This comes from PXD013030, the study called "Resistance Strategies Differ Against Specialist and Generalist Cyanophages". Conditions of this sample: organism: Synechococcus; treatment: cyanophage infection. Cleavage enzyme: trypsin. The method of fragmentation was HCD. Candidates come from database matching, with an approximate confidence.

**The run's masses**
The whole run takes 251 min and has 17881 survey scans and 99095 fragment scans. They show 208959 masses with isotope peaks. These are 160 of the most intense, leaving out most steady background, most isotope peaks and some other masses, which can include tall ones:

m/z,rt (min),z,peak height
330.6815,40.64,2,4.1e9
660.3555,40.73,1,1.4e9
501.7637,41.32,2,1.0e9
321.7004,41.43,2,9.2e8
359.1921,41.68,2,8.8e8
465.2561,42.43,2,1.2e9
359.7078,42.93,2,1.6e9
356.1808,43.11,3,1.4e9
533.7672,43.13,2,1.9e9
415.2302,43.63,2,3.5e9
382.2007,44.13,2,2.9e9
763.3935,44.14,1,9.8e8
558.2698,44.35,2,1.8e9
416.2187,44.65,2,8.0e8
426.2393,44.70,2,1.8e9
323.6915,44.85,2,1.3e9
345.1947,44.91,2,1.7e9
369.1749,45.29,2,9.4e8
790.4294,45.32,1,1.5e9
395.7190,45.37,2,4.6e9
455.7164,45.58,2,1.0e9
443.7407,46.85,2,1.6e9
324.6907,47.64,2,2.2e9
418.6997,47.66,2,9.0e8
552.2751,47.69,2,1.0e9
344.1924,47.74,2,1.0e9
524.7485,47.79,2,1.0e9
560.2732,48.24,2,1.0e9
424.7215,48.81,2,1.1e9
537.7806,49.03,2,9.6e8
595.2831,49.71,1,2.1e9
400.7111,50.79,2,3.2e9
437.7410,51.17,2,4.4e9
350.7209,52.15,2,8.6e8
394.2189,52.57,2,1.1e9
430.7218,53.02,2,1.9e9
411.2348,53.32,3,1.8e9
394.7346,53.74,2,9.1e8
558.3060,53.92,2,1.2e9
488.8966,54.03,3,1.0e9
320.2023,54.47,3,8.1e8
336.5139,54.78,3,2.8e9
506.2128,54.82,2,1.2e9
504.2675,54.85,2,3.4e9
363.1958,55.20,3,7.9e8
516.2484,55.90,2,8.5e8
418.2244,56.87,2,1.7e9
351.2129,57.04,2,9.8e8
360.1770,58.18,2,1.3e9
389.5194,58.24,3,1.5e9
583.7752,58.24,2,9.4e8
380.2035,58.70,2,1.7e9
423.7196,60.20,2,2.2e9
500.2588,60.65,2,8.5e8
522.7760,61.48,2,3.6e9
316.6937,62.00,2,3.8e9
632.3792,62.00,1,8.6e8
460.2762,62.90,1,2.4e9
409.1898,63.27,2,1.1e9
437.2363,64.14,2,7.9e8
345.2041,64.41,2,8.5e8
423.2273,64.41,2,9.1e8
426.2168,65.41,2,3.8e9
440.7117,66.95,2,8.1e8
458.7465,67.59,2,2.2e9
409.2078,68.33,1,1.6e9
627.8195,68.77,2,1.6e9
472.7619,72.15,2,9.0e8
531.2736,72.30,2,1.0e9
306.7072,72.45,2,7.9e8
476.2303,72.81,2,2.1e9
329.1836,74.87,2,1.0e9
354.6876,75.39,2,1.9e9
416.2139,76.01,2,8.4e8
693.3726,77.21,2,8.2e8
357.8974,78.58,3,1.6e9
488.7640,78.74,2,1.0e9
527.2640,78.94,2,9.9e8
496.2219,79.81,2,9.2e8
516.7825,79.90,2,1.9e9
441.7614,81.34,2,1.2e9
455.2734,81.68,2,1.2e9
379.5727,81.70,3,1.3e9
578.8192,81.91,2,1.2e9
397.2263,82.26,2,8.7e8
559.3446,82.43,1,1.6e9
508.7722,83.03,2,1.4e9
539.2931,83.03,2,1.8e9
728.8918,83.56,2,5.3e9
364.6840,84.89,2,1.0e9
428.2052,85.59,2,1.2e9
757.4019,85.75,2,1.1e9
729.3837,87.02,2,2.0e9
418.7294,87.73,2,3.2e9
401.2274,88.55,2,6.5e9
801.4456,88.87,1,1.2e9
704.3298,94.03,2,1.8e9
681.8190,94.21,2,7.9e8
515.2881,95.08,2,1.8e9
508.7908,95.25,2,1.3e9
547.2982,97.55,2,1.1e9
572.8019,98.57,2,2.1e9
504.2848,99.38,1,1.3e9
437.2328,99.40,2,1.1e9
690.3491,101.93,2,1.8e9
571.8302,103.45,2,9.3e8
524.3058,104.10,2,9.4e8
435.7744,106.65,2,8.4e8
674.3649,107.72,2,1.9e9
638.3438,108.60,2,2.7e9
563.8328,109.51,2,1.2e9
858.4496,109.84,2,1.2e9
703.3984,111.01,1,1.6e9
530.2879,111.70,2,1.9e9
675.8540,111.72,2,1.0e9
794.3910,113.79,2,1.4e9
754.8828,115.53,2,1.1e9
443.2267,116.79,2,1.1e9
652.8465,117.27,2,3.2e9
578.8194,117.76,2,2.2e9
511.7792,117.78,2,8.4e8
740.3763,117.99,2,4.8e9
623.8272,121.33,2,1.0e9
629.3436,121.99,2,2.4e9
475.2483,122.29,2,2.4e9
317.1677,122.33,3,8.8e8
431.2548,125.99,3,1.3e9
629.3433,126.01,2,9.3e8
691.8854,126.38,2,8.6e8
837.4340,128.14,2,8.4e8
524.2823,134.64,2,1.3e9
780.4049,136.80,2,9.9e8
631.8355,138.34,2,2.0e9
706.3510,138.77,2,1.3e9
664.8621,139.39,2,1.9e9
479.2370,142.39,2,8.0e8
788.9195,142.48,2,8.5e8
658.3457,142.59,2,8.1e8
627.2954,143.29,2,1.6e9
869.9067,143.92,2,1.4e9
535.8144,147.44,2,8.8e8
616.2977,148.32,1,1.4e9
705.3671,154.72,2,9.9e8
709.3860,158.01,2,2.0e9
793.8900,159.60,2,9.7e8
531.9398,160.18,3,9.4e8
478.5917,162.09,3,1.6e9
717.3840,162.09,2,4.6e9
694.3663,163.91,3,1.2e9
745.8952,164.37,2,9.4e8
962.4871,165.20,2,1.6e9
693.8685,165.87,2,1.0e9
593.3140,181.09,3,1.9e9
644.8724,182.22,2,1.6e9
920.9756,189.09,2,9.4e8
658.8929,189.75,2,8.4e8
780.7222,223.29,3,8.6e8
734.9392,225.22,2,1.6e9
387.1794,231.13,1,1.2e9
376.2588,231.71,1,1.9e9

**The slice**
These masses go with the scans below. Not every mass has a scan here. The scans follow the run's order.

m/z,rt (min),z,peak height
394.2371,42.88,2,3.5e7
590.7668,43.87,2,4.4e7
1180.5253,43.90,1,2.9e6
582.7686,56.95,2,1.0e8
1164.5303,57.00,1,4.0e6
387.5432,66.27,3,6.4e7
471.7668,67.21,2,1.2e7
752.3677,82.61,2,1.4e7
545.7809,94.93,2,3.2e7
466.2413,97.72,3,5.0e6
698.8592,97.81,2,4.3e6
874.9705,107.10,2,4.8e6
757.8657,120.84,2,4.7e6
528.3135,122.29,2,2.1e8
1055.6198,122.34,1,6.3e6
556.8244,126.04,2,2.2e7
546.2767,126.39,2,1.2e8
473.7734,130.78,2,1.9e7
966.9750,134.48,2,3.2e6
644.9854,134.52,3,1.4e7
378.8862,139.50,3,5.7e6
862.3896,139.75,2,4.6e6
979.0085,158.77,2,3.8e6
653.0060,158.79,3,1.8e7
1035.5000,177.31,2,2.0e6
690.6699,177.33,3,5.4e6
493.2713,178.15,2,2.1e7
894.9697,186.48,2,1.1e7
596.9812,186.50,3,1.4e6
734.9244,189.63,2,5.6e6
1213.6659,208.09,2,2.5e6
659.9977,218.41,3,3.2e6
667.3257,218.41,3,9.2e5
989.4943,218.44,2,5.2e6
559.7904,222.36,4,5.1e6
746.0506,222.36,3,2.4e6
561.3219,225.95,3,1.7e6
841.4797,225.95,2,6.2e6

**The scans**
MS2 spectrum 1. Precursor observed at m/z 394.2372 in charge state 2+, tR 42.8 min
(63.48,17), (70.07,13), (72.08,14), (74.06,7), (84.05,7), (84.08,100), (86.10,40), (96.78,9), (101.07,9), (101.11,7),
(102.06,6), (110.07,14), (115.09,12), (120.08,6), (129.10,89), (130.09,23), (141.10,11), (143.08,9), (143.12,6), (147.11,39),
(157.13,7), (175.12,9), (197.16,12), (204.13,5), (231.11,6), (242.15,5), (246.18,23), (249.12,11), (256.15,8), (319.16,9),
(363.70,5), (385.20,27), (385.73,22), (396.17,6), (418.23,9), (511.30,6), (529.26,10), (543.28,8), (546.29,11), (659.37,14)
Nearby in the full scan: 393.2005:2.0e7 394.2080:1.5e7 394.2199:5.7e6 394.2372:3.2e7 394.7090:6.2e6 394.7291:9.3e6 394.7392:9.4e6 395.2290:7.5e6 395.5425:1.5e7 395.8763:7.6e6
Candidate sequences: {"KIQVGDK": "99%"}
Peak assignments: imm. V (72.08) | imm. Q-NH3 (84.05) | imm. K-NH3 (84.08) | imm. L/I (86.10) | imm. Q (101.07) | a1 (101.11) | y1-H2O (129.10) | y1-NH3 (130.09) | y1 (147.11) | y3 (319.16) | parent-NH3^2 (385.73) | y4 (418.23) | y5-NH3 (529.26) | y5 (546.29) | y6 (659.37)

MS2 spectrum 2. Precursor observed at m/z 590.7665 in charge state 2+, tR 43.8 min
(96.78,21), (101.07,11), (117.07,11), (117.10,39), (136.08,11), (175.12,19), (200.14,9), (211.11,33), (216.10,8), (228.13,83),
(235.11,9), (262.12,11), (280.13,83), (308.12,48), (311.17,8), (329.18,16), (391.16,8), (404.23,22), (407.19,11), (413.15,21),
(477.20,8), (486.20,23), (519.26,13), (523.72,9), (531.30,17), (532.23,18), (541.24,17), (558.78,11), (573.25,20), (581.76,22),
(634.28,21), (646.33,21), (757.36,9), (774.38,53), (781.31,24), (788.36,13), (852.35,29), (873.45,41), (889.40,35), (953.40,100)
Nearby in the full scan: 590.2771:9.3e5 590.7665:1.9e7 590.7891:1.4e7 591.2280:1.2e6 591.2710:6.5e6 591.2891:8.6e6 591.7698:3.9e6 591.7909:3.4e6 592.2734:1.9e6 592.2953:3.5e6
Candidate sequences: {"VQTAM(ox)DDGATR": "99%"}
Peak assignments: imm. Q (101.07) | y1 (175.12) | a2 (200.14) | b2-NH3 (211.11) | b2 (228.13) | b3-H2O (311.17) | b3 (329.18) | y7^2 (391.16) | y4 (404.23) | y9^2 (477.20) | y5 (519.26) | y10-H2O^2 (532.23) | parent-H2O^2 (581.76) | y6 (634.28) | y7 (781.31) | y8-CH4SO (788.36) | y8 (852.35) | y9-CH4SO (889.40) | y9 (953.40)

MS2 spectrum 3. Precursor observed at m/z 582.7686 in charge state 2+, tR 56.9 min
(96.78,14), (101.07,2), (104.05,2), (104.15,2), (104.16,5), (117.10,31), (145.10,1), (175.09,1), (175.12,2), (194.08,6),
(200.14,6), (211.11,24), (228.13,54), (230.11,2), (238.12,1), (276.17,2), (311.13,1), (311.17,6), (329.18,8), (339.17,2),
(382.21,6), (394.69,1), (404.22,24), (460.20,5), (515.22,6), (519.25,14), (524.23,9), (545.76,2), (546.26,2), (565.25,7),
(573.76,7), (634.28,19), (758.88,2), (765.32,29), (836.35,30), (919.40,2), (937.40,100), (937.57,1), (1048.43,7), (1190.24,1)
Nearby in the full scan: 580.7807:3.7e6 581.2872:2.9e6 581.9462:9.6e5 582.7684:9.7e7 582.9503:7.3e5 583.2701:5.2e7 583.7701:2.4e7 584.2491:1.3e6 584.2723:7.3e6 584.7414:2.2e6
Compared with scan 2, this peptide measures about 16.00 Da lighter. Shared peaks include that scan's b2, b3, y1, y4, y5 and y6. Shifted by that mass: that scan's y7 to 765.32, y8 to 836.35, y9 to 937.40.
Candidate sequences: {"VQTAMDDGATR": "99%"}
Peak assignments: imm. Q (101.07) | imm. M (104.05) | y1 (175.12) | a2 (200.14) | b2-NH3 (211.11) | b2 (228.13) | int. QT (230.11) | y2 (276.17) | b3-H2O (311.17) | b3 (329.18) | b4-H2O (382.21) | y4 (404.22) | y9-H2O^2 (460.20) | y5 (519.25) | y10-H2O^2 (524.23) | parent-H2O^2 (573.76) | y6 (634.28) | y7 (765.32) | y8 (836.35) | y9-H2O (919.40) | y9 (937.40) | y10-NH3 (1048.43)

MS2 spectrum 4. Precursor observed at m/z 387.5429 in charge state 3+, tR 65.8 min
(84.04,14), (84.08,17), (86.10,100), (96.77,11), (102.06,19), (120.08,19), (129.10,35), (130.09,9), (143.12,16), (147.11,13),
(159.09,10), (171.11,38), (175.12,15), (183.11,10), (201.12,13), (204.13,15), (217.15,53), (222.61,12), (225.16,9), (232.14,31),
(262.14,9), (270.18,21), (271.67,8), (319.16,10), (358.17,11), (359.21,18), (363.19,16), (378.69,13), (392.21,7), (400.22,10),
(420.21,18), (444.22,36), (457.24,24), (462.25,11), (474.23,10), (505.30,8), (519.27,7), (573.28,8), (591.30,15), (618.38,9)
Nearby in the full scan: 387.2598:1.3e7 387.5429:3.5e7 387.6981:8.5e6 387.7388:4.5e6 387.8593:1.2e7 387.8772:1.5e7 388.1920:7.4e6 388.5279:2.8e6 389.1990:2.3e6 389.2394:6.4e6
Candidate sequences: not identified

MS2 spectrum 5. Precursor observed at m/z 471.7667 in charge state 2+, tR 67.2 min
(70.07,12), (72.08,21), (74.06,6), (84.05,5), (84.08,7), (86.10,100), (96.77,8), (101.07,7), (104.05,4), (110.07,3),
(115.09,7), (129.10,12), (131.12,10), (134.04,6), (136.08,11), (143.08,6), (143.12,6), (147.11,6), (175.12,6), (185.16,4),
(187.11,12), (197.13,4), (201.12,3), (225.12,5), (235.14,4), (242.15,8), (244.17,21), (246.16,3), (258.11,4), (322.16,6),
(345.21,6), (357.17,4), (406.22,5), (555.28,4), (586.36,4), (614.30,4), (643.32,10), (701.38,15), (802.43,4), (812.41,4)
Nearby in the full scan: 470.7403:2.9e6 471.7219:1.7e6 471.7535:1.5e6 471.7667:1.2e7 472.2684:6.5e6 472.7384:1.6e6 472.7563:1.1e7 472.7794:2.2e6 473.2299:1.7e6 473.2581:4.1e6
Candidate sequences: {"IQDAGITPK": "99%"}
Peak assignments: imm. P (70.07) | imm. T (74.06) | imm. Q-NH3 (84.05) | imm. K-NH3 (84.08) | imm. L/I (86.10) | imm. Q (101.07) | y1-H2O (129.10) | y1 (147.11) | b2-NH3 (225.12) | b2 (242.15) | y2 (244.17) | y3 (345.21) | b3 (357.17) | y8-H2O^2 (406.22) | y6 (586.36) | y7 (701.38) | y8-NH3 (812.41)

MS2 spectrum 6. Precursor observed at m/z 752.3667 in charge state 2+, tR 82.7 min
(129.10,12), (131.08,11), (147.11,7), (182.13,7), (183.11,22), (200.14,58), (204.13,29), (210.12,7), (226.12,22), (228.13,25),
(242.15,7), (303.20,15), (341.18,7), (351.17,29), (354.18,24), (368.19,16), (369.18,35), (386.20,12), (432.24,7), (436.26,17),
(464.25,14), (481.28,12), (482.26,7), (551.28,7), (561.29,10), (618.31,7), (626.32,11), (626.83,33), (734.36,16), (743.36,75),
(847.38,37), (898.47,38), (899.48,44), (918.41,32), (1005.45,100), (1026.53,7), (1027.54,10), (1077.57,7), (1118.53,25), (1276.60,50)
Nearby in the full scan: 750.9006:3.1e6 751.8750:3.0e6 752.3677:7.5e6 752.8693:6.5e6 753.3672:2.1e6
Candidate sequences: {"QVGTISAGNDEEVGK": "99%"}
Peak assignments: y1-H2O (129.10) | y1 (147.11) | a2 (200.14) | y2 (204.13) | b2-H2O (210.12) | b2 (228.13) | y3 (303.20) | b4-H2O (368.19) | b4-NH3 (369.18) | b4 (386.20) | y4 (432.24) | b5-H2O (481.28) | b5-NH3 (482.26) | y5 (561.29) | parent-H2O^2 (743.36) | y8 (847.38) | y9 (918.41) | y10 (1005.45) | y11 (1118.53) | y13 (1276.60)

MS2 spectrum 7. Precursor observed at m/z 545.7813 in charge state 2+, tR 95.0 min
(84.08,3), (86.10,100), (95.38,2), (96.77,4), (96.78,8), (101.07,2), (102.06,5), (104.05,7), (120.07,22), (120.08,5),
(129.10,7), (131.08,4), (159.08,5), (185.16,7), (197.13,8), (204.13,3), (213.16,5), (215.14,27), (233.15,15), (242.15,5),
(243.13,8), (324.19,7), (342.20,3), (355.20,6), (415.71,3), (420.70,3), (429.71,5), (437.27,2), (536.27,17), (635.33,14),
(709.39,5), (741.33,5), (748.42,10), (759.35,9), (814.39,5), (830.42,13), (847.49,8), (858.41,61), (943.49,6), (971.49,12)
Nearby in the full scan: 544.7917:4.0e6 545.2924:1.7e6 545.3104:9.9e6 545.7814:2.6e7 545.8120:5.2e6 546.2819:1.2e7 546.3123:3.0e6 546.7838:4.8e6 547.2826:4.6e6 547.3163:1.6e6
Candidate sequences: {"TGMDRPTVIT": "90%"}
Peak assignments: imm. L/I (86.10) | y1-H2O (102.06) | imm. M (104.05) | y1 (120.07) | a2 (131.08) | b2 (159.08) | int. VI-CO (185.16) | int. VI (213.16) | y2-H2O (215.14) | y2 (233.15) | b8-H2O^2 (420.70) | b8^2 (429.71) | b7-H2O (741.33) | b7 (759.35) | a8 (830.42) | b8 (858.41) | b9 (971.49)

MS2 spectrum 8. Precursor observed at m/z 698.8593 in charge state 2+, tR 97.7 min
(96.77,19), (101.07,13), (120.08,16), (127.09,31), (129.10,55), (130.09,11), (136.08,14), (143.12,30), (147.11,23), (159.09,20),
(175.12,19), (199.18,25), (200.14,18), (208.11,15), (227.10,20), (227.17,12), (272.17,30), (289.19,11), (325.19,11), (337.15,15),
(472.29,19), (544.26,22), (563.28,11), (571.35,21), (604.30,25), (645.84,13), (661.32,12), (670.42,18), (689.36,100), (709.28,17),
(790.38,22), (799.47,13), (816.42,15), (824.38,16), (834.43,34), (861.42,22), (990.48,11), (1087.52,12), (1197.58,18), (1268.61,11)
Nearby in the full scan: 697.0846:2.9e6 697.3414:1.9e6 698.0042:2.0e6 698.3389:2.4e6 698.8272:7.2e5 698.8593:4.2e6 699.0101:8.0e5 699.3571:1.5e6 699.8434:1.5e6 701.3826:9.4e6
Candidate sequences: {"KASFEPVAYDAAK": "90%"}
Peak assignments: imm. F (120.08) | y1-H2O (129.10) | y1-NH3 (130.09) | imm. Y (136.08) | y1 (147.11) | b2 (200.14) | y3 (289.19) | b5 (563.28) | y8-H2O (816.42) | y8 (834.43) | y11 (1197.58) | y12 (1268.61)

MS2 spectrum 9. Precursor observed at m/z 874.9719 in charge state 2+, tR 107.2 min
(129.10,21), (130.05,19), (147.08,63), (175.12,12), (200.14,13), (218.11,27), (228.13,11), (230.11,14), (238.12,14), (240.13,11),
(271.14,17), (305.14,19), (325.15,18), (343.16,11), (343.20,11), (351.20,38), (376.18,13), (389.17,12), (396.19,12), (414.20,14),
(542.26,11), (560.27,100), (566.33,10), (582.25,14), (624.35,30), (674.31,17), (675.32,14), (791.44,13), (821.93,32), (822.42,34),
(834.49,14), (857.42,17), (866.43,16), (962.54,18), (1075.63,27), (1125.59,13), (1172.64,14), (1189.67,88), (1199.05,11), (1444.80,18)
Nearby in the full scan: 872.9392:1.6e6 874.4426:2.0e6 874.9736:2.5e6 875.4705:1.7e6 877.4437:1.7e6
Candidate sequences: {"AAQKPQPLQLNPSASAQ": "99%"}
Peak assignments: y1-NH3 (130.05) | y1 (147.08) | int. LN-CO (200.14) | y2 (218.11) | int. LN (228.13) | int. ASA (230.11) | b3 (271.14) | y3 (305.14) | int. PSAS (343.16) | y4 (376.18) | int. PSASA (414.20) | y6-H2O (542.26) | y6 (560.27) | int. PLQLN (566.33) | b6 (624.35) | y7 (674.31) | b8 (834.49) | b9 (962.54) | b10 (1075.63) | y11 (1125.59) | b11-NH3 (1172.64) | b11 (1189.67) | b14 (1444.80)

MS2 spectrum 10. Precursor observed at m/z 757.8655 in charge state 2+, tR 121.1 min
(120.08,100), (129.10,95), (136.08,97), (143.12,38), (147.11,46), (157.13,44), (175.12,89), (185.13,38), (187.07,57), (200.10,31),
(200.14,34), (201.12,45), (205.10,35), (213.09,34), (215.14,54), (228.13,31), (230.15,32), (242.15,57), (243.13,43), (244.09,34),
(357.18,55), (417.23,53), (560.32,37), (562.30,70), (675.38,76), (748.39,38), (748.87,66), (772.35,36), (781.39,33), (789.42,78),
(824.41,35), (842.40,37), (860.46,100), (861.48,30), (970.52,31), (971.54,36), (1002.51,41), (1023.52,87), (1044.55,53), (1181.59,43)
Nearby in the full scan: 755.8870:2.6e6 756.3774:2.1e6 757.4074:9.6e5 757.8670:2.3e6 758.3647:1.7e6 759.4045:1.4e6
Candidate sequences: {"FGEGTYANLSQTAR": "99%"}
Peak assignments: imm. F (120.08) | imm. Y (136.08) | y1 (175.12) | int. GE (187.07) | int. NL-CO (200.14) | int. LS (201.12) | b2 (205.10) | int. NL (228.13) | int. GEG (244.09) | y5 (562.30) | y6 (675.38) | y7 (789.42) | y8 (860.46) | y9 (1023.52) | y11 (1181.59)

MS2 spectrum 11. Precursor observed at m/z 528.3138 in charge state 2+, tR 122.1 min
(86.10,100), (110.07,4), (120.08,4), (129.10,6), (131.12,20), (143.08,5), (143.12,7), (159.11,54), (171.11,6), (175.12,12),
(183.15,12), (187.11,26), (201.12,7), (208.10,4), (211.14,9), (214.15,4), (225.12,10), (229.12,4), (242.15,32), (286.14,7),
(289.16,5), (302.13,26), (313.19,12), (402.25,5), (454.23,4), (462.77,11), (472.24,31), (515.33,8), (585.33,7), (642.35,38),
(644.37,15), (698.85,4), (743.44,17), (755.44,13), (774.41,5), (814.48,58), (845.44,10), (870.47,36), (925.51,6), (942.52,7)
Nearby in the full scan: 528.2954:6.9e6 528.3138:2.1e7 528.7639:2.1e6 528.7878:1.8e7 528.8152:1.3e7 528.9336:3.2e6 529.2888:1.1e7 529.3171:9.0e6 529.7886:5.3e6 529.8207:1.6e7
Candidate sequences: {"IQAVELINR": "99%"}
Peak assignments: imm. L/I (86.10) | int. AV-CO (143.12) | int. AV (171.11) | y1 (175.12) | int. VE-CO (201.12) | a2 (214.15) | b2-NH3 (225.12) | int. VE (229.12) | b2 (242.15) | y2 (289.16) | b3 (313.19) | y3 (402.25) | y8-H2O^2 (462.77) | y4 (515.33) | y5 (644.37) | y6 (743.44) | y7 (814.48) | y8-NH3 (925.51)

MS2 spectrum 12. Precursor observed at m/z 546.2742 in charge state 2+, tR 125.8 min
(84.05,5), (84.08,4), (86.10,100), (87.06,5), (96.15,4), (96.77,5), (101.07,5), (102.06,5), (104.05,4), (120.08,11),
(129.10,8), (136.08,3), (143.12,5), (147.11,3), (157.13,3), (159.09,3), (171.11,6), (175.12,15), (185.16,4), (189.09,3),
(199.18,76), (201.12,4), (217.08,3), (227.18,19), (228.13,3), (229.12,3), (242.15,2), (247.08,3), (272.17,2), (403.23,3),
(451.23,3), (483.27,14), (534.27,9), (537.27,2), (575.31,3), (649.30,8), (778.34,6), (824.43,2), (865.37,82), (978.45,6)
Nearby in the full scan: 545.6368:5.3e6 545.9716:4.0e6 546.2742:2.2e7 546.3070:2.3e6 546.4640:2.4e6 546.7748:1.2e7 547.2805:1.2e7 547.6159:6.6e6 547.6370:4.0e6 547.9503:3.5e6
Candidate sequences: {"LISEDMLDR": "99%"}
Peak assignments: imm. E-H2O (84.05) | imm. L/I (86.10) | imm. E (102.06) | imm. M (104.05) | y1 (175.12) | int. SE-CO (189.09) | a2 (199.18) | int. IS (201.12) | int. SE (217.08) | b2 (227.18) | int. LD (229.12) | int. DM (247.08) | y3 (403.23) | y4 (534.27) | parent-H2O^2 (537.27) | y5 (649.30) | y6 (778.34) | y7 (865.37) | y8 (978.45)

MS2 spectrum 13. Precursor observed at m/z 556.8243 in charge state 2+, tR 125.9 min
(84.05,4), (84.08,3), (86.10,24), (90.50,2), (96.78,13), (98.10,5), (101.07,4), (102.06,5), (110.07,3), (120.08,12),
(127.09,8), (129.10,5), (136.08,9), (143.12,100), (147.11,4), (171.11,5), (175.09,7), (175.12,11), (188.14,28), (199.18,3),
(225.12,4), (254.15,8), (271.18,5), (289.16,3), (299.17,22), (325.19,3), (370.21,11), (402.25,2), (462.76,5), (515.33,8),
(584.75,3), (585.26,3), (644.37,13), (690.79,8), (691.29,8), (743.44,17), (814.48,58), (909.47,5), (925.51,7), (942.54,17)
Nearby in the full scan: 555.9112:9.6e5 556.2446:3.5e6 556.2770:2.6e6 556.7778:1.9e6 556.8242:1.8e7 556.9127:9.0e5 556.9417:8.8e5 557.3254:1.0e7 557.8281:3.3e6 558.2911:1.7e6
Relative to scan 11, the neutral mass is about 57.02 Da heavier. Shared peaks include scan 11's y1, y2, y3, y4, y5, y6 and y7. Moved by the same mass: that scan's b2 to 299.17, b3 to 370.21.
Candidate sequences: {"(cam)-IQAVELINR": "85%"}
Peak assignments: imm. E-H2O (84.05) | imm. L/I (86.10) | imm. Q (101.07) | imm. E (102.06) | a1 (143.12) | b1 (171.11) | y1 (175.12) | a2 (271.18) | y2 (289.16) | b2 (299.17) | b3 (370.21) | y3 (402.25) | y8-H2O^2 (462.76) | y4 (515.33) | y5 (644.37) | y6 (743.44) | y7 (814.48) | y8-NH3 (925.51) | y8 (942.54)

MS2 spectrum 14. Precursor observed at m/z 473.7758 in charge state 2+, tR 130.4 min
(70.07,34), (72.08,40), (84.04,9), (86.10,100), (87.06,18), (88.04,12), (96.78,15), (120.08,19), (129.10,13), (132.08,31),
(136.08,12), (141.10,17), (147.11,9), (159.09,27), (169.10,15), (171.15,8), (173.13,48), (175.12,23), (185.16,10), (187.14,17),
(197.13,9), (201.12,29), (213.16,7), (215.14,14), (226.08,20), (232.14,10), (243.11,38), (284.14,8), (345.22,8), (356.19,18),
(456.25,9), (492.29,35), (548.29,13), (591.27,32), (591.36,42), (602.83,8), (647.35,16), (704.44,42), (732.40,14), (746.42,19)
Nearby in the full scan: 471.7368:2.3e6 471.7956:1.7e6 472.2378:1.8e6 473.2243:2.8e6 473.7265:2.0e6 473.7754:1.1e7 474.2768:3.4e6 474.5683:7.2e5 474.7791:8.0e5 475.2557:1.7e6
Candidate sequences: {"NQLVFIGR": "99%"}
Peak assignments: imm. V (72.08) | imm. Q-NH3 (84.04) | imm. L/I (86.10) | a1 (87.06) | imm. F (120.08) | y1 (175.12) | int. LV-CO (185.16) | int. LV (213.16) | b2-NH3 (226.08) | y2 (232.14) | b2 (243.11) | y3 (345.22) | b3 (356.19) | y4 (492.29) | y5 (591.36) | y6 (704.44)

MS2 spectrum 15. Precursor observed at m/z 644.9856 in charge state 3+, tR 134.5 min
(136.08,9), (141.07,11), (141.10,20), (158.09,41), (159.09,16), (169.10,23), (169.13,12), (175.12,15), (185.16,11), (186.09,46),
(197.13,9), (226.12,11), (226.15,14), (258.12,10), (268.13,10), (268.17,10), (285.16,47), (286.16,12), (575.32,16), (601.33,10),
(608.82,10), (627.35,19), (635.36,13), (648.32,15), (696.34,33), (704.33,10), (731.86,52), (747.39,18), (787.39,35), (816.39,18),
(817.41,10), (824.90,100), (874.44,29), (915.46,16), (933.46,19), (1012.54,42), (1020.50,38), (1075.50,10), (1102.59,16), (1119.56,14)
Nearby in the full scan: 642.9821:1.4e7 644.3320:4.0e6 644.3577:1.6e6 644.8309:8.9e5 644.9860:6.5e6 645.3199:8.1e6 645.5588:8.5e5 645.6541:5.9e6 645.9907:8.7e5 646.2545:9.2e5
Candidate sequences: {"NAVWAYDTPKPDAESIR": "99%"}
Peak assignments: imm. Y (136.08) | a2 (158.09) | imm. W (159.09) | y1 (175.12) | b2 (186.09) | int. PK (226.15) | int. WA (258.12) | b3-NH3 (268.13) | b3 (285.16) | int. VW (286.16) | y5 (575.32) | y12^2 (696.34) | y13^2 (731.86) | y7 (787.39) | y14-NH3^2 (816.39) | y14^2 (824.90) | y15^2 (874.44) | y9 (1012.54)

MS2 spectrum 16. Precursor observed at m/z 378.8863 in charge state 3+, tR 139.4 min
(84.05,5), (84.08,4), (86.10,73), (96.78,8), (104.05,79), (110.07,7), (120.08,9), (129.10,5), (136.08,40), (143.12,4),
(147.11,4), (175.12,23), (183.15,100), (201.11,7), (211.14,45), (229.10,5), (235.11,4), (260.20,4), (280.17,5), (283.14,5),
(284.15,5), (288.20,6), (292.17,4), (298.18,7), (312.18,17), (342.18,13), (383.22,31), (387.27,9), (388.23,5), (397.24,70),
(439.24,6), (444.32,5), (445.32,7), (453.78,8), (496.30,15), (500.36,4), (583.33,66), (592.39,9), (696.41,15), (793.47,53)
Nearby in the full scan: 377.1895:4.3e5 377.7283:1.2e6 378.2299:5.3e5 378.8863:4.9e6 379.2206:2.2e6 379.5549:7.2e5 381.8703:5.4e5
Candidate sequences: {"MPLPISLAHR": "99%"}
Peak assignments: imm. L/I (86.10) | imm. M (104.05) | imm. H (110.07) | y1 (175.12) | int. PL-CO (183.15) | a2 (201.11) | int. PL (211.14) | b2 (229.10) | int. PIS-H2O (280.17) | y5^2 (292.17) | int. PIS (298.18) | y2 (312.18) | b3 (342.18) | y3 (383.22) | y7-H2O^2 (388.23) | y7^2 (397.24) | b4 (439.24) | y8^2 (453.78) | y4 (496.30) | y5 (583.33) | y6 (696.41) | y7 (793.47)

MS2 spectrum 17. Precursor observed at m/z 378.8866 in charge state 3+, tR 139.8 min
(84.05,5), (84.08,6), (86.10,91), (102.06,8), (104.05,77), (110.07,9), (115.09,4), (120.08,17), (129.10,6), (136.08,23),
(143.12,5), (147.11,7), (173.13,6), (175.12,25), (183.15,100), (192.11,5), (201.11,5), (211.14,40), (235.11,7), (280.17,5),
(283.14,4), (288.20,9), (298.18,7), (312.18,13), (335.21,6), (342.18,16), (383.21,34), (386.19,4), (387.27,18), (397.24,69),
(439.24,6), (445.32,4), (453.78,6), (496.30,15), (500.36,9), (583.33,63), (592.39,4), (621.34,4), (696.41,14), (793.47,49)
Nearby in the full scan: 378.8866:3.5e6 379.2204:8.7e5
The same precursor as scan 16 and at about the same time. Recurring here: scan 16's y2, y3, y4, y5, y6, y7, y7^2 and y8^2.
Candidate sequences: {"MPLPISLAHR": "99%"}
Peak assignments: imm. L/I (86.10) | imm. M (104.05) | imm. H (110.07) | y1 (175.12) | int. PL-CO (183.15) | y3^2 (192.11) | a2 (201.11) | int. PL (211.14) | int. PIS-H2O (280.17) | int. PIS (298.18) | y2 (312.18) | y9^3 (335.21) | b3 (342.18) | y3 (383.21) | y7^2 (397.24) | b4 (439.24) | y8^2 (453.78) | y4 (496.30) | y5 (583.33) | b6-H2O (621.34) | y6 (696.41) | y7 (793.47)

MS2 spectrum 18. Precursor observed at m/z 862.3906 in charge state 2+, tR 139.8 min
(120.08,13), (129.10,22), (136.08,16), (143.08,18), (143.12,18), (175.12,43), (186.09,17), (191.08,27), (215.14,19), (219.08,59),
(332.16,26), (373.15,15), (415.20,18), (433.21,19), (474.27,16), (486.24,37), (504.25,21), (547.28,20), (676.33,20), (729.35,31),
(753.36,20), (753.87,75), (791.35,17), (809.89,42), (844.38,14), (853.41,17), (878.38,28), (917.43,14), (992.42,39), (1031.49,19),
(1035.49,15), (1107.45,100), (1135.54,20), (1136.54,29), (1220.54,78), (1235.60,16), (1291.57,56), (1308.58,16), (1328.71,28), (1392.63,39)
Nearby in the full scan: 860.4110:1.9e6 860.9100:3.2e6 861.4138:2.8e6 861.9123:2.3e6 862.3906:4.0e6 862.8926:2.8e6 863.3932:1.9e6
Candidate sequences: {"SMLTALDNSDEGSVER": "99%"}
Peak assignments: y1 (175.12) | a2 (191.08) | int. LT (215.14) | b2 (219.08) | b3 (332.16) | b4-H2O (415.20) | b4 (433.21) | b5-H2O (486.24) | b5 (504.25) | y5 (547.28) | y6 (676.33) | y7 (791.35) | y8 (878.38) | y9 (992.42) | y10 (1107.45) | y11 (1220.54) | y12 (1291.57) | y13 (1392.63)

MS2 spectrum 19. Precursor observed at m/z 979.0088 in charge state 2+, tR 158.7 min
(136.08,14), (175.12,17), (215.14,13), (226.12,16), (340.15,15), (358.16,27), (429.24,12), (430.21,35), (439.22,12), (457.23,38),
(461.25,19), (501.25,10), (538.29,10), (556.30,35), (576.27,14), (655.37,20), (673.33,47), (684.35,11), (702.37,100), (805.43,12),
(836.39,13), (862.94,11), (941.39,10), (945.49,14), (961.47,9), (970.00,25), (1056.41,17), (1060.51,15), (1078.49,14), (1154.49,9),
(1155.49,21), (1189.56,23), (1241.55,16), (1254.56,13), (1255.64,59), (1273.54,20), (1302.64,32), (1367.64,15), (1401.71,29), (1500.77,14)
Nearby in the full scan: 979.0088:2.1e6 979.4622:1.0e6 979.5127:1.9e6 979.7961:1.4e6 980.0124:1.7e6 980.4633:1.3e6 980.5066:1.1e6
Candidate sequences: {"EIDVVVLEDKDPKEDTL": "99%"}
Peak assignments: a2 (215.14) | b3-H2O (340.15) | b3 (358.16) | a4 (429.24) | b4-H2O (439.22) | b4 (457.23) | b5-H2O (538.29) | b5 (556.30) | b6 (655.37) | y6-H2O (684.35) | y6 (702.37) | b14^2 (805.43) | b15^2 (862.94) | y8 (945.49) | parent-H2O^2 (970.00) | y9 (1060.51) | y10 (1189.56) | b11 (1255.64) | y11 (1302.64) | y12 (1401.71) | y13 (1500.77)

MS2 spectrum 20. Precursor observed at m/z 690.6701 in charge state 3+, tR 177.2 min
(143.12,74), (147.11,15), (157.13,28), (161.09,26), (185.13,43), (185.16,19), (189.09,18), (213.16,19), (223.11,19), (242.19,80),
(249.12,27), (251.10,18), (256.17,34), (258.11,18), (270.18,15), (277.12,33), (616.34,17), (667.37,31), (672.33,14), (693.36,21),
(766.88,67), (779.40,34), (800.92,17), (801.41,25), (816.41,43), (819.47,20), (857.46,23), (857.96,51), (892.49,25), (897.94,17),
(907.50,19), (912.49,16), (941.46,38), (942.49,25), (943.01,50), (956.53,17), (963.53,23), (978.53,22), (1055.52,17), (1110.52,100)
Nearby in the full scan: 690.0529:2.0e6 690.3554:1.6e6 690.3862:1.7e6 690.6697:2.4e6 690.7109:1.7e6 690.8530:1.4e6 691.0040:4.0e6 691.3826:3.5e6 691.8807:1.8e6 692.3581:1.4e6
Candidate sequences: {"TSSYVFNDAEHGANLFGLK": "90%"}
Peak assignments: y1 (147.11) | a2 (161.09) | b2 (189.09) | y2-H2O (242.19) | b3-H2O (258.11) | y14^2 (766.88) | y15^2 (816.41) | y8 (819.47) | y16^2 (897.94) | y17^2 (941.46) | y9 (956.53)

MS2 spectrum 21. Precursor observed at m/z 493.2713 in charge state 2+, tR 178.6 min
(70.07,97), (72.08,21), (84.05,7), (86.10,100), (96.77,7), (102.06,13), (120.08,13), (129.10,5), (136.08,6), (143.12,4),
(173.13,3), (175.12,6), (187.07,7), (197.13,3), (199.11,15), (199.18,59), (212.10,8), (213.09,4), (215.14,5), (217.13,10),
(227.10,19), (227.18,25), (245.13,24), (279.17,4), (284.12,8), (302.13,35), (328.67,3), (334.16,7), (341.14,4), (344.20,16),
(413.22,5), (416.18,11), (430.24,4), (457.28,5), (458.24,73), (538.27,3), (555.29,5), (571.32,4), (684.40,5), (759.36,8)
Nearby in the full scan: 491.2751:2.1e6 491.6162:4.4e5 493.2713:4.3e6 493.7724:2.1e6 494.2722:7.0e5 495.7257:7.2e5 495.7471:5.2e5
Candidate sequences: {"LLPFVNPEG": "50%"}
Peak assignments: imm. P (70.07) | imm. V (72.08) | imm. E-H2O (84.05) | imm. L/I (86.10) | imm. E (102.06) | imm. F (120.08) | y2-H2O (187.07) | int. PE-CO (199.11) | a2 (199.18) | int. NP (212.10) | int. PF-CO (217.13) | int. PE (227.10) | b2 (227.18) | int. PF (245.13) | y3-H2O (284.12) | y3 (302.13) | int. NPE (341.14) | int. PFV (344.20) | y4 (416.18) | int. LPFV (457.28) | int. PFVN (458.24) | int. PFVNP (555.29) | b6 (684.40) | y7 (759.36)

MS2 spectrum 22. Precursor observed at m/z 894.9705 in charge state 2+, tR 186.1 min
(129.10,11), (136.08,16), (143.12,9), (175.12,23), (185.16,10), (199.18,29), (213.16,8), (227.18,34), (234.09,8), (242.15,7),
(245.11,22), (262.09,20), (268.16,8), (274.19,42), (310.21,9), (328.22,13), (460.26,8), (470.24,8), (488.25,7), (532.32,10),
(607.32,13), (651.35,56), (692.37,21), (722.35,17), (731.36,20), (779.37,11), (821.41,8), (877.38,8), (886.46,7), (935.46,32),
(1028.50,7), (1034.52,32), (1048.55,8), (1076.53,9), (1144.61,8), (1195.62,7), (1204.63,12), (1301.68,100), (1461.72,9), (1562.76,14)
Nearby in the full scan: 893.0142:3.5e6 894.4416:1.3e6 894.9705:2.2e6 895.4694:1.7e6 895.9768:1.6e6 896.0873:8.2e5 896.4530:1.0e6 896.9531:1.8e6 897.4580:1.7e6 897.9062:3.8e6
Candidate sequences: {"IITC(cam)PGLVNVDFADVR": "99%"}
Peak assignments: y1 (175.12) | int. LV-CO (185.16) | a2 (199.18) | int. LV (213.16) | b2 (227.18) | int. TC(cam)-CO (234.09) | int. TC(cam) (262.09) | int. PGL (268.16) | y2 (274.19) | b3-H2O (310.21) | b3 (328.22) | y4 (460.26) | b4-H2O (470.24) | b4 (488.25) | y5 (607.32) | y12^2 (651.35) | y6 (722.35) | y13^2 (731.36) | y7 (821.41) | parent-NH3^2 (886.46) | y8 (935.46) | y9 (1034.52) | y11 (1204.63) | y12 (1301.68) | y13 (1461.72) | y14 (1562.76)

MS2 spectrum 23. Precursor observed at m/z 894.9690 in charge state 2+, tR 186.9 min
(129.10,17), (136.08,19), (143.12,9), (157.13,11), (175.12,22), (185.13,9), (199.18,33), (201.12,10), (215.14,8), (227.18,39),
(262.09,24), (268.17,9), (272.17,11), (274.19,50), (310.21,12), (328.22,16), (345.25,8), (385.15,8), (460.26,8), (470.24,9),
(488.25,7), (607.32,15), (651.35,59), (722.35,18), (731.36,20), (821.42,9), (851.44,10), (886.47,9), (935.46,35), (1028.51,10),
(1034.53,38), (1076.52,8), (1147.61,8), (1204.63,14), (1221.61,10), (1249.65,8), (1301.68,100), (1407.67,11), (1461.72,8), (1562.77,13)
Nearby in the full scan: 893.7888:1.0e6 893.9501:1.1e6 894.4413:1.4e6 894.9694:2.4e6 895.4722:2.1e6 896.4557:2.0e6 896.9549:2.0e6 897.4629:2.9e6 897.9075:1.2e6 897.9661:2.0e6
The same precursor as scan 22. The peaks in common include that scan's y8, y9, y11, y12, y12^2, y13, y13^2 and y14.
Candidate sequences: {"IITC(cam)PGLVNVDFADVR": "99%"}
Peak assignments: y1 (175.12) | a2 (199.18) | int. IT (215.14) | b2 (227.18) | int. TC(cam) (262.09) | int. PGL (268.17) | y2 (274.19) | b3-H2O (310.21) | b3 (328.22) | y4 (460.26) | b4-H2O (470.24) | b4 (488.25) | y5 (607.32) | y12^2 (651.35) | y6 (722.35) | y13^2 (731.36) | y7 (821.42) | y8 (935.46) | y9 (1034.53) | y10 (1147.61) | y11 (1204.63) | y12 (1301.68) | y13 (1461.72) | y14 (1562.77)

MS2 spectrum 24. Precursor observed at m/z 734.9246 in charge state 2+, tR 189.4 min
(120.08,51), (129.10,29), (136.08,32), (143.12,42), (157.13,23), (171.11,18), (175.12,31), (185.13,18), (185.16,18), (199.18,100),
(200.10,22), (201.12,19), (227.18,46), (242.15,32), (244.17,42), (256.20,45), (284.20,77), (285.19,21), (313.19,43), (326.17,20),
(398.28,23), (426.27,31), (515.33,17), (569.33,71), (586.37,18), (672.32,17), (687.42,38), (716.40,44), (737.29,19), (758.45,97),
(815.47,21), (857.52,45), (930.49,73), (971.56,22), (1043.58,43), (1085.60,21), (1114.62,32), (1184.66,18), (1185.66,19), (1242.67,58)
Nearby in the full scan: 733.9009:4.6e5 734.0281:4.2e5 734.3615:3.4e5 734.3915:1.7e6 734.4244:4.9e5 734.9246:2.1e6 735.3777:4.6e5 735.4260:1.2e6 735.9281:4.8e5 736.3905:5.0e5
Candidate sequences: {"LLGAAIDVFPVEPK": "99%"}
Peak assignments: imm. F (120.08) | y1-H2O (129.10) | int. LG-CO (143.12) | int. AI-CO (157.13) | int. LG (171.11) | int. AI (185.13) | a2 (199.18) | int. GAA (200.10) | b2 (227.18) | int. LGA (242.15) | y2 (244.17) | a3 (256.20) | b3 (284.20) | int. LGAA (313.19) | int. PVE (326.17) | a5 (398.28) | b5 (426.27) | y5 (569.33) | y6 (716.40) | y7 (815.47) | y8 (930.49) | y9 (1043.58) | y10 (1114.62) | y11 (1185.66) | y12 (1242.67)

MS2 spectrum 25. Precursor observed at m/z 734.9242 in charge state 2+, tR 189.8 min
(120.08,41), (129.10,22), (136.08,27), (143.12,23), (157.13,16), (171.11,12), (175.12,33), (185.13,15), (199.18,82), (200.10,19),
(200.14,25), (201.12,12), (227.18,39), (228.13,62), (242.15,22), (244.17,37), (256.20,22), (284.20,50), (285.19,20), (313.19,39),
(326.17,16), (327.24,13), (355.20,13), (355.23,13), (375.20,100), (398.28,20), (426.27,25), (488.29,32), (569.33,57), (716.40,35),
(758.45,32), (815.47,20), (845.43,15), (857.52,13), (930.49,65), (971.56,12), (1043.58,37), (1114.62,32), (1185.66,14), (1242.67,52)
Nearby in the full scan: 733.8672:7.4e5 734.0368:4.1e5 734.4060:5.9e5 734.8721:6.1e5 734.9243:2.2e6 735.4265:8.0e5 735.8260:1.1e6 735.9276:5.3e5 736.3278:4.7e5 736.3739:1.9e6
The same precursor as scan 24 and at about the same time. Shared peaks include that scan's y2, y5, y6, y7, y8, y9, y10 and y12.
Candidate sequences: {"LLGAAIDVFPVEPK": "99%"}
Peak assignments: imm. F (120.08) | y1-H2O (129.10) | int. LG-CO (143.12) | int. AI-CO (157.13) | int. LG (171.11) | int. AI (185.13) | a2 (199.18) | int. GAA (200.10) | b2 (227.18) | int. LGA (242.15) | y2 (244.17) | a3 (256.20) | b3 (284.20) | int. LGAA (313.19) | int. PVE (326.17) | a4 (327.24) | y3-H2O (355.20) | b4 (355.23) | a5 (398.28) | b5 (426.27) | y5 (569.33) | y6 (716.40) | y7 (815.47) | y8 (930.49) | y9 (1043.58) | y10 (1114.62) | y12 (1242.67)

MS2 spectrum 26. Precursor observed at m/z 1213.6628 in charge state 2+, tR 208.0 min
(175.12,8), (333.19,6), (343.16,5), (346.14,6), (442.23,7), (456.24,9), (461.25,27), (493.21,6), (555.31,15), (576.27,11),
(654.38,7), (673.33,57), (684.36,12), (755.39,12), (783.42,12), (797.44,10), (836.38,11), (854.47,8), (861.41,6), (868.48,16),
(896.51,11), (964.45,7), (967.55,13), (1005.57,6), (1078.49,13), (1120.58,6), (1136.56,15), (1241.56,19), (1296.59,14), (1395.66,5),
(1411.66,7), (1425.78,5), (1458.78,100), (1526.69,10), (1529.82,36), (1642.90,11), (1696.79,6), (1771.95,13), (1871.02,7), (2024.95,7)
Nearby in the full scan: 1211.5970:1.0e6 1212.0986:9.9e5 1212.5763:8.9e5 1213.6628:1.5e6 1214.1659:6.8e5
Candidate sequences: {"LVAGDVVELAPQLDSSGVSSVLAAK via the M+1 peak": "90%"}
Peak assignments: int. VAGD (343.16) | b5 (456.24) | b6 (555.31) | b7 (654.38) | b8 (783.42) | b9 (896.51) | b10 (967.55) | y12 (1120.58) | y15 (1458.78) | y16 (1529.82) | y17 (1642.90) | y18 (1771.95) | y19 (1871.02)

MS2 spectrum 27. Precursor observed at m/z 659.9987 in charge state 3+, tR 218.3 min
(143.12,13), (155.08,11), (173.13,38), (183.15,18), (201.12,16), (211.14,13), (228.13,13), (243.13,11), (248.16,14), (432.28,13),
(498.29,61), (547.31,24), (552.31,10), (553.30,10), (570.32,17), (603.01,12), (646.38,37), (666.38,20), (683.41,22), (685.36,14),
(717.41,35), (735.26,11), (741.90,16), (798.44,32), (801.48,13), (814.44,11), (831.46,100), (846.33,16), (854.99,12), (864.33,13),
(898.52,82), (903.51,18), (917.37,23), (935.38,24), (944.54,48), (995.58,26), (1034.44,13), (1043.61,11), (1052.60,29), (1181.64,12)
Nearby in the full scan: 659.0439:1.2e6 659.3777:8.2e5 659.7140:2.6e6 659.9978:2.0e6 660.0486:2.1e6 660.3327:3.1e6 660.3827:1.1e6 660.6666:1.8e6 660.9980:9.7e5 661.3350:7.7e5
Candidate sequences: {"SLSC(cam)TDEAAVINAVDAITK": "99%"}
Peak assignments: a2 (173.13) | b2 (201.12) | int. IN (228.13) | y2 (248.16) | y4 (432.28) | y5 (547.31) | y6 (646.38) | y7 (717.41) | y8-NH3 (814.44) | y8 (831.46) | b8-H2O (846.33) | b8 (864.33) | b9-H2O (917.37) | b9 (935.38) | y9 (944.54) | b10 (1034.44) | y10 (1043.61)

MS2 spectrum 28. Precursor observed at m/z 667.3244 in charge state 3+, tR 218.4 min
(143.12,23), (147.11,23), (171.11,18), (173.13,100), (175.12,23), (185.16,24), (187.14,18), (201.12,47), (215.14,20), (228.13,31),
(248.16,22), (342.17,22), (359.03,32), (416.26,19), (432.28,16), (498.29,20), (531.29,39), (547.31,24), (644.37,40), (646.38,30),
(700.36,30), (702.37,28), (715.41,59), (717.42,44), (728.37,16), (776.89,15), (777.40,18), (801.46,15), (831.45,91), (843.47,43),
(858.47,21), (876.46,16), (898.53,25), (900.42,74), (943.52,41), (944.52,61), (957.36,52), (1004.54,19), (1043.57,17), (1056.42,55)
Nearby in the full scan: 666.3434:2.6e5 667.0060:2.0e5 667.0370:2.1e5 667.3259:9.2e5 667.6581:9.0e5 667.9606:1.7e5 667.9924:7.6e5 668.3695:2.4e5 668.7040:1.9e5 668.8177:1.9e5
Against scan 27, the neutral mass is about 21.98 Da heavier. Recurring here: scan 27's b2, y2, y4, y5, y6, y7, y8 and y9. Shifted by that mass: that scan's b9 to 957.36, b10 to 1056.42.
Candidate sequences: {"SLSC(cam)TDEAAVINAVDAITK with a sodium ion in place of a proton (+21.982 Da); the site is not settled": "90%"}
Peak assignments: int. AV-CO (143.12) | y1 (147.11) | int. AV (171.11) | a2 (173.13) | int. IT-CO (187.14) | b2 (201.12) | int. IT (215.14) | int. IN (228.13) | y2 (248.16) | y4 (432.28) | y5 (547.31) | y6 (646.38) | y7 (717.42) | y15^2 (776.89) | y15^2 isotope (777.40) | y8 (831.45) | y17^2 (900.42) | y9 (944.52) | b9 (957.36) | b10 (1056.42)

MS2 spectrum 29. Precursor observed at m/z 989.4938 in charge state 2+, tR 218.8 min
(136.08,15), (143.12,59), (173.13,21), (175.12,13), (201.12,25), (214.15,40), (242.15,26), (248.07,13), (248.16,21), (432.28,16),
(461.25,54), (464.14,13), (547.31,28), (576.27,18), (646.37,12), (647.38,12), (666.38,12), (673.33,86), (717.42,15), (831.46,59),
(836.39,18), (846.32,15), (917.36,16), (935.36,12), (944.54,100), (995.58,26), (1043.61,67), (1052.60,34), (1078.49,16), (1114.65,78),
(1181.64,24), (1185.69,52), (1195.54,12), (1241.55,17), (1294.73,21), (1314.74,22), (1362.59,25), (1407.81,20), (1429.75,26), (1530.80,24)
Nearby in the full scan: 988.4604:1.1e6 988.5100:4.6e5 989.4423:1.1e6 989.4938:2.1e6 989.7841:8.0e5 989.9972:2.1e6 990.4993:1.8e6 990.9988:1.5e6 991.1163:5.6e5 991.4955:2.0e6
The same neutral mass as scan 27, in a different charge state and at about the same time. Shared peaks include scan 27's y2, y4, y5, y6, y7, y8, y9 and y10.
Candidate sequences: {"SLSC(cam)TDEAAVINAVDAITK": "99%"}
Peak assignments: a2 (173.13) | b2 (201.12) | int. AAV (242.15) | int. SC(cam) (248.07) | y2 (248.16) | y4 (432.28) | int. SC(cam)TD (464.14) | y5 (547.31) | y6 (646.37) | y7 (717.42) | y8 (831.46) | b8-H2O (846.32) | b9-H2O (917.36) | y9 (944.54) | y10 (1043.61) | y11 (1114.65) | y12 (1185.69) | y13 (1314.74) | y14 (1429.75) | y15 (1530.80)

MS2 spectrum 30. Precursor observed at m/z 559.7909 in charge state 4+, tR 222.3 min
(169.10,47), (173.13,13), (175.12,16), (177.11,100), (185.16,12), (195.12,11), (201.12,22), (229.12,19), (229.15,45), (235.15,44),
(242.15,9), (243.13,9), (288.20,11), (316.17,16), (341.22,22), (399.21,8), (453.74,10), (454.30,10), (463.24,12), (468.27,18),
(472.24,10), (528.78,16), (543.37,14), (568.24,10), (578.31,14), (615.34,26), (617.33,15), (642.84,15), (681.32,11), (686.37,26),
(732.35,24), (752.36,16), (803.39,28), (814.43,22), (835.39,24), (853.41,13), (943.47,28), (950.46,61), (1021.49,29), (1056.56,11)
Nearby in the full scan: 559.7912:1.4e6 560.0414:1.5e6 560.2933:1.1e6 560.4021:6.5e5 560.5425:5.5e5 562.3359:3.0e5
Candidate sequences: {"VDHDTLATVEVIEQAFGHVR": "99%"}
Peak assignments: y1 (175.12) | y7-NH3^2 (399.21) | y8-H2O^2 (463.24) | y4 (468.27) | y8^2 (472.24) | y9^2 (528.78) | b5 (568.24) | y10^2 (578.31) | y5 (615.34) | y11^2 (642.84) | b6 (681.32) | y6 (686.37) | b7 (752.36) | y7 (814.43) | b8-H2O (835.39) | b8 (853.41) | y8 (943.47) | y9 (1056.56)

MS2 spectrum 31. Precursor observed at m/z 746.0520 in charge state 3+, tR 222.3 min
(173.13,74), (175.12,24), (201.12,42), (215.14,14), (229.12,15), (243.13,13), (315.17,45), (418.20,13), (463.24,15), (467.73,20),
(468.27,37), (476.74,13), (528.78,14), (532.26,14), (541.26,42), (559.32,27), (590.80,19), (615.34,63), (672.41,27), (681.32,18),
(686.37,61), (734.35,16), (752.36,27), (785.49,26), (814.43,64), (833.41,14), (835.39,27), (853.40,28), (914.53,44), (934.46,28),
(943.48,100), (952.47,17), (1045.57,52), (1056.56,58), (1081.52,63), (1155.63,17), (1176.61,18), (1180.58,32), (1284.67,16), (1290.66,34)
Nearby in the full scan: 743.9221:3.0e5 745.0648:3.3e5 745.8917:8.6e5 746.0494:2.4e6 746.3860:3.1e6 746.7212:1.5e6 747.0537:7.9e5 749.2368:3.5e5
The same neutral mass as scan 30, at another charge and at about the same time. Recurring here: scan 30's y1, y4, y5, y6, y7, y8, y9 and y9^2.
Candidate sequences: {"VDHDTLATVEVIEQAFGHVR": "99%"}
Peak assignments: int. TV-CO (173.13) | y1 (175.12) | int. TV (201.12) | int. TL (215.14) | int. VE (229.12) | int. IE (243.13) | b8-H2O^2 (418.20) | y8-H2O^2 (463.24) | b9-H2O^2 (467.73) | y4 (468.27) | b9^2 (476.74) | y9^2 (528.78) | b10-H2O^2 (532.26) | b10^2 (541.26) | b11^2 (590.80) | y5 (615.34) | b6 (681.32) | y6 (686.37) | b7-H2O (734.35) | b7 (752.36) | y7 (814.43) | b8-H2O (835.39) | b8 (853.40) | b9-H2O (934.46) | y8 (943.48) | b9 (952.47) | y9 (1056.56) | b10 (1081.52) | y10 (1155.63) | b11 (1180.58) | y11 (1284.67)

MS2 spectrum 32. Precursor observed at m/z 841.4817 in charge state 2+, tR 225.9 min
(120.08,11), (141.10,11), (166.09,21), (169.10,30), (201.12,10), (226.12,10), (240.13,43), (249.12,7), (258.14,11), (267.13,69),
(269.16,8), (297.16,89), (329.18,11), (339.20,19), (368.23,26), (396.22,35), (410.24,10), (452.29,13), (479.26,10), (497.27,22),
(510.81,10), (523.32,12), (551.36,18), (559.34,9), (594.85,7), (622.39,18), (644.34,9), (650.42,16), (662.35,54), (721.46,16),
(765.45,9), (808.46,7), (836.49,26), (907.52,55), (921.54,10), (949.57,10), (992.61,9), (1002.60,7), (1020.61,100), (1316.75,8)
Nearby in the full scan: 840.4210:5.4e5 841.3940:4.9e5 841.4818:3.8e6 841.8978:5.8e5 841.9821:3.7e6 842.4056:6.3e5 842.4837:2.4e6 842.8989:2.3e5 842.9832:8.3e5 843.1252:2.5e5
Candidate sequences: {"APLQLVVDAIPAAGVTF": "98%"}
Peak assignments: imm. F (120.08) | a2 (141.10) | y1 (166.09) | b2 (169.10) | int. VT (201.12) | int. PAA (240.13) | y2-H2O (249.12) | int. GVT (258.14) | y2 (267.13) | int. PAAG (297.16) | int. AGVT (329.18) | int. PLQ (339.20) | int. PAAGV (396.22) | b4 (410.24) | int. PLQL (452.29) | int. PAAGVT (497.27) | b5 (523.32) | int. PLQLV (551.36) | b6 (622.39) | y7-H2O (644.34) | int. PLQLVV (650.42) | y7 (662.35) | b7 (721.46) | b8 (836.49) | b9 (907.52) | a10 (992.61) | b10-H2O (1002.60) | b10 (1020.61) | b14 (1316.75)

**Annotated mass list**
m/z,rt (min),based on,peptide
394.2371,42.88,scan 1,KIQVGDK
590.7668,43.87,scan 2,VQTAM(ox)DDGATR
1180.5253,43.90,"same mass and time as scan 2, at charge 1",VQTAM(ox)DDGATR
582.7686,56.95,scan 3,VQTAMDDGATR
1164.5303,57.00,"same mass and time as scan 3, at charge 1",VQTAMDDGATR
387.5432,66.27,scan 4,unassigned
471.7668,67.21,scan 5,IQDAGITPK
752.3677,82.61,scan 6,QVGTISAGNDEEVGK
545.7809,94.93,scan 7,TGMDRPTVIT
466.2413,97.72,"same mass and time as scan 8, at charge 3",KASFEPVAYDAAK
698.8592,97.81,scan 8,KASFEPVAYDAAK
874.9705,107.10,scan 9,AAQKPQPLQLNPSASAQ
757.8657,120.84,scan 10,FGEGTYANLSQTAR
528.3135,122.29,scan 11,IQAVELINR
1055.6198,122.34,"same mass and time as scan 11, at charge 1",IQAVELINR
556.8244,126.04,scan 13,(cam)-IQAVELINR
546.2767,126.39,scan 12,LISEDMLDR
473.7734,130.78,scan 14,NQLVFIGR
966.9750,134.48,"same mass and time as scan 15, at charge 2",NAVWAYDTPKPDAESIR
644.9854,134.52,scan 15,NAVWAYDTPKPDAESIR
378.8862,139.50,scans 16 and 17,MPLPISLAHR
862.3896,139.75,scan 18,SMLTALDNSDEGSVER
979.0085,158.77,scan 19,EIDVVVLEDKDPKEDTL
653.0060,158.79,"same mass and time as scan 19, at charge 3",EIDVVVLEDKDPKEDTL
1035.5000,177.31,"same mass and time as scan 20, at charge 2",TSSYVFNDAEHGANLFGLK
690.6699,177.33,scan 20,TSSYVFNDAEHGANLFGLK
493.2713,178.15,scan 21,LLPFVNPEG (only a guess)
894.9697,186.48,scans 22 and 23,IITC(cam)PGLVNVDFADVR
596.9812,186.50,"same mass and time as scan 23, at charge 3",IITC(cam)PGLVNVDFADVR
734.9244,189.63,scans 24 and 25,LLGAAIDVFPVEPK
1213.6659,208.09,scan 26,LVAGDVVELAPQLDSSGVSSVLAAK via the M+1 peak
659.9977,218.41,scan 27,SLSC(cam)TDEAAVINAVDAITK
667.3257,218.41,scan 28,"SLSC(cam)TDEAAVINAVDAITK, carrying a sodium ion in place of a proton (+21.982 Da) at an undetermined site"
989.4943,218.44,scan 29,SLSC(cam)TDEAAVINAVDAITK
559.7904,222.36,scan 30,VDHDTLATVEVIEQAFGHVR
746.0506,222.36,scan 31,VDHDTLATVEVIEQAFGHVR
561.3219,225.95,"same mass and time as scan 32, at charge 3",APLQLVVDAIPAAGVTF
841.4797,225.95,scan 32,APLQLVVDAIPAAGVTF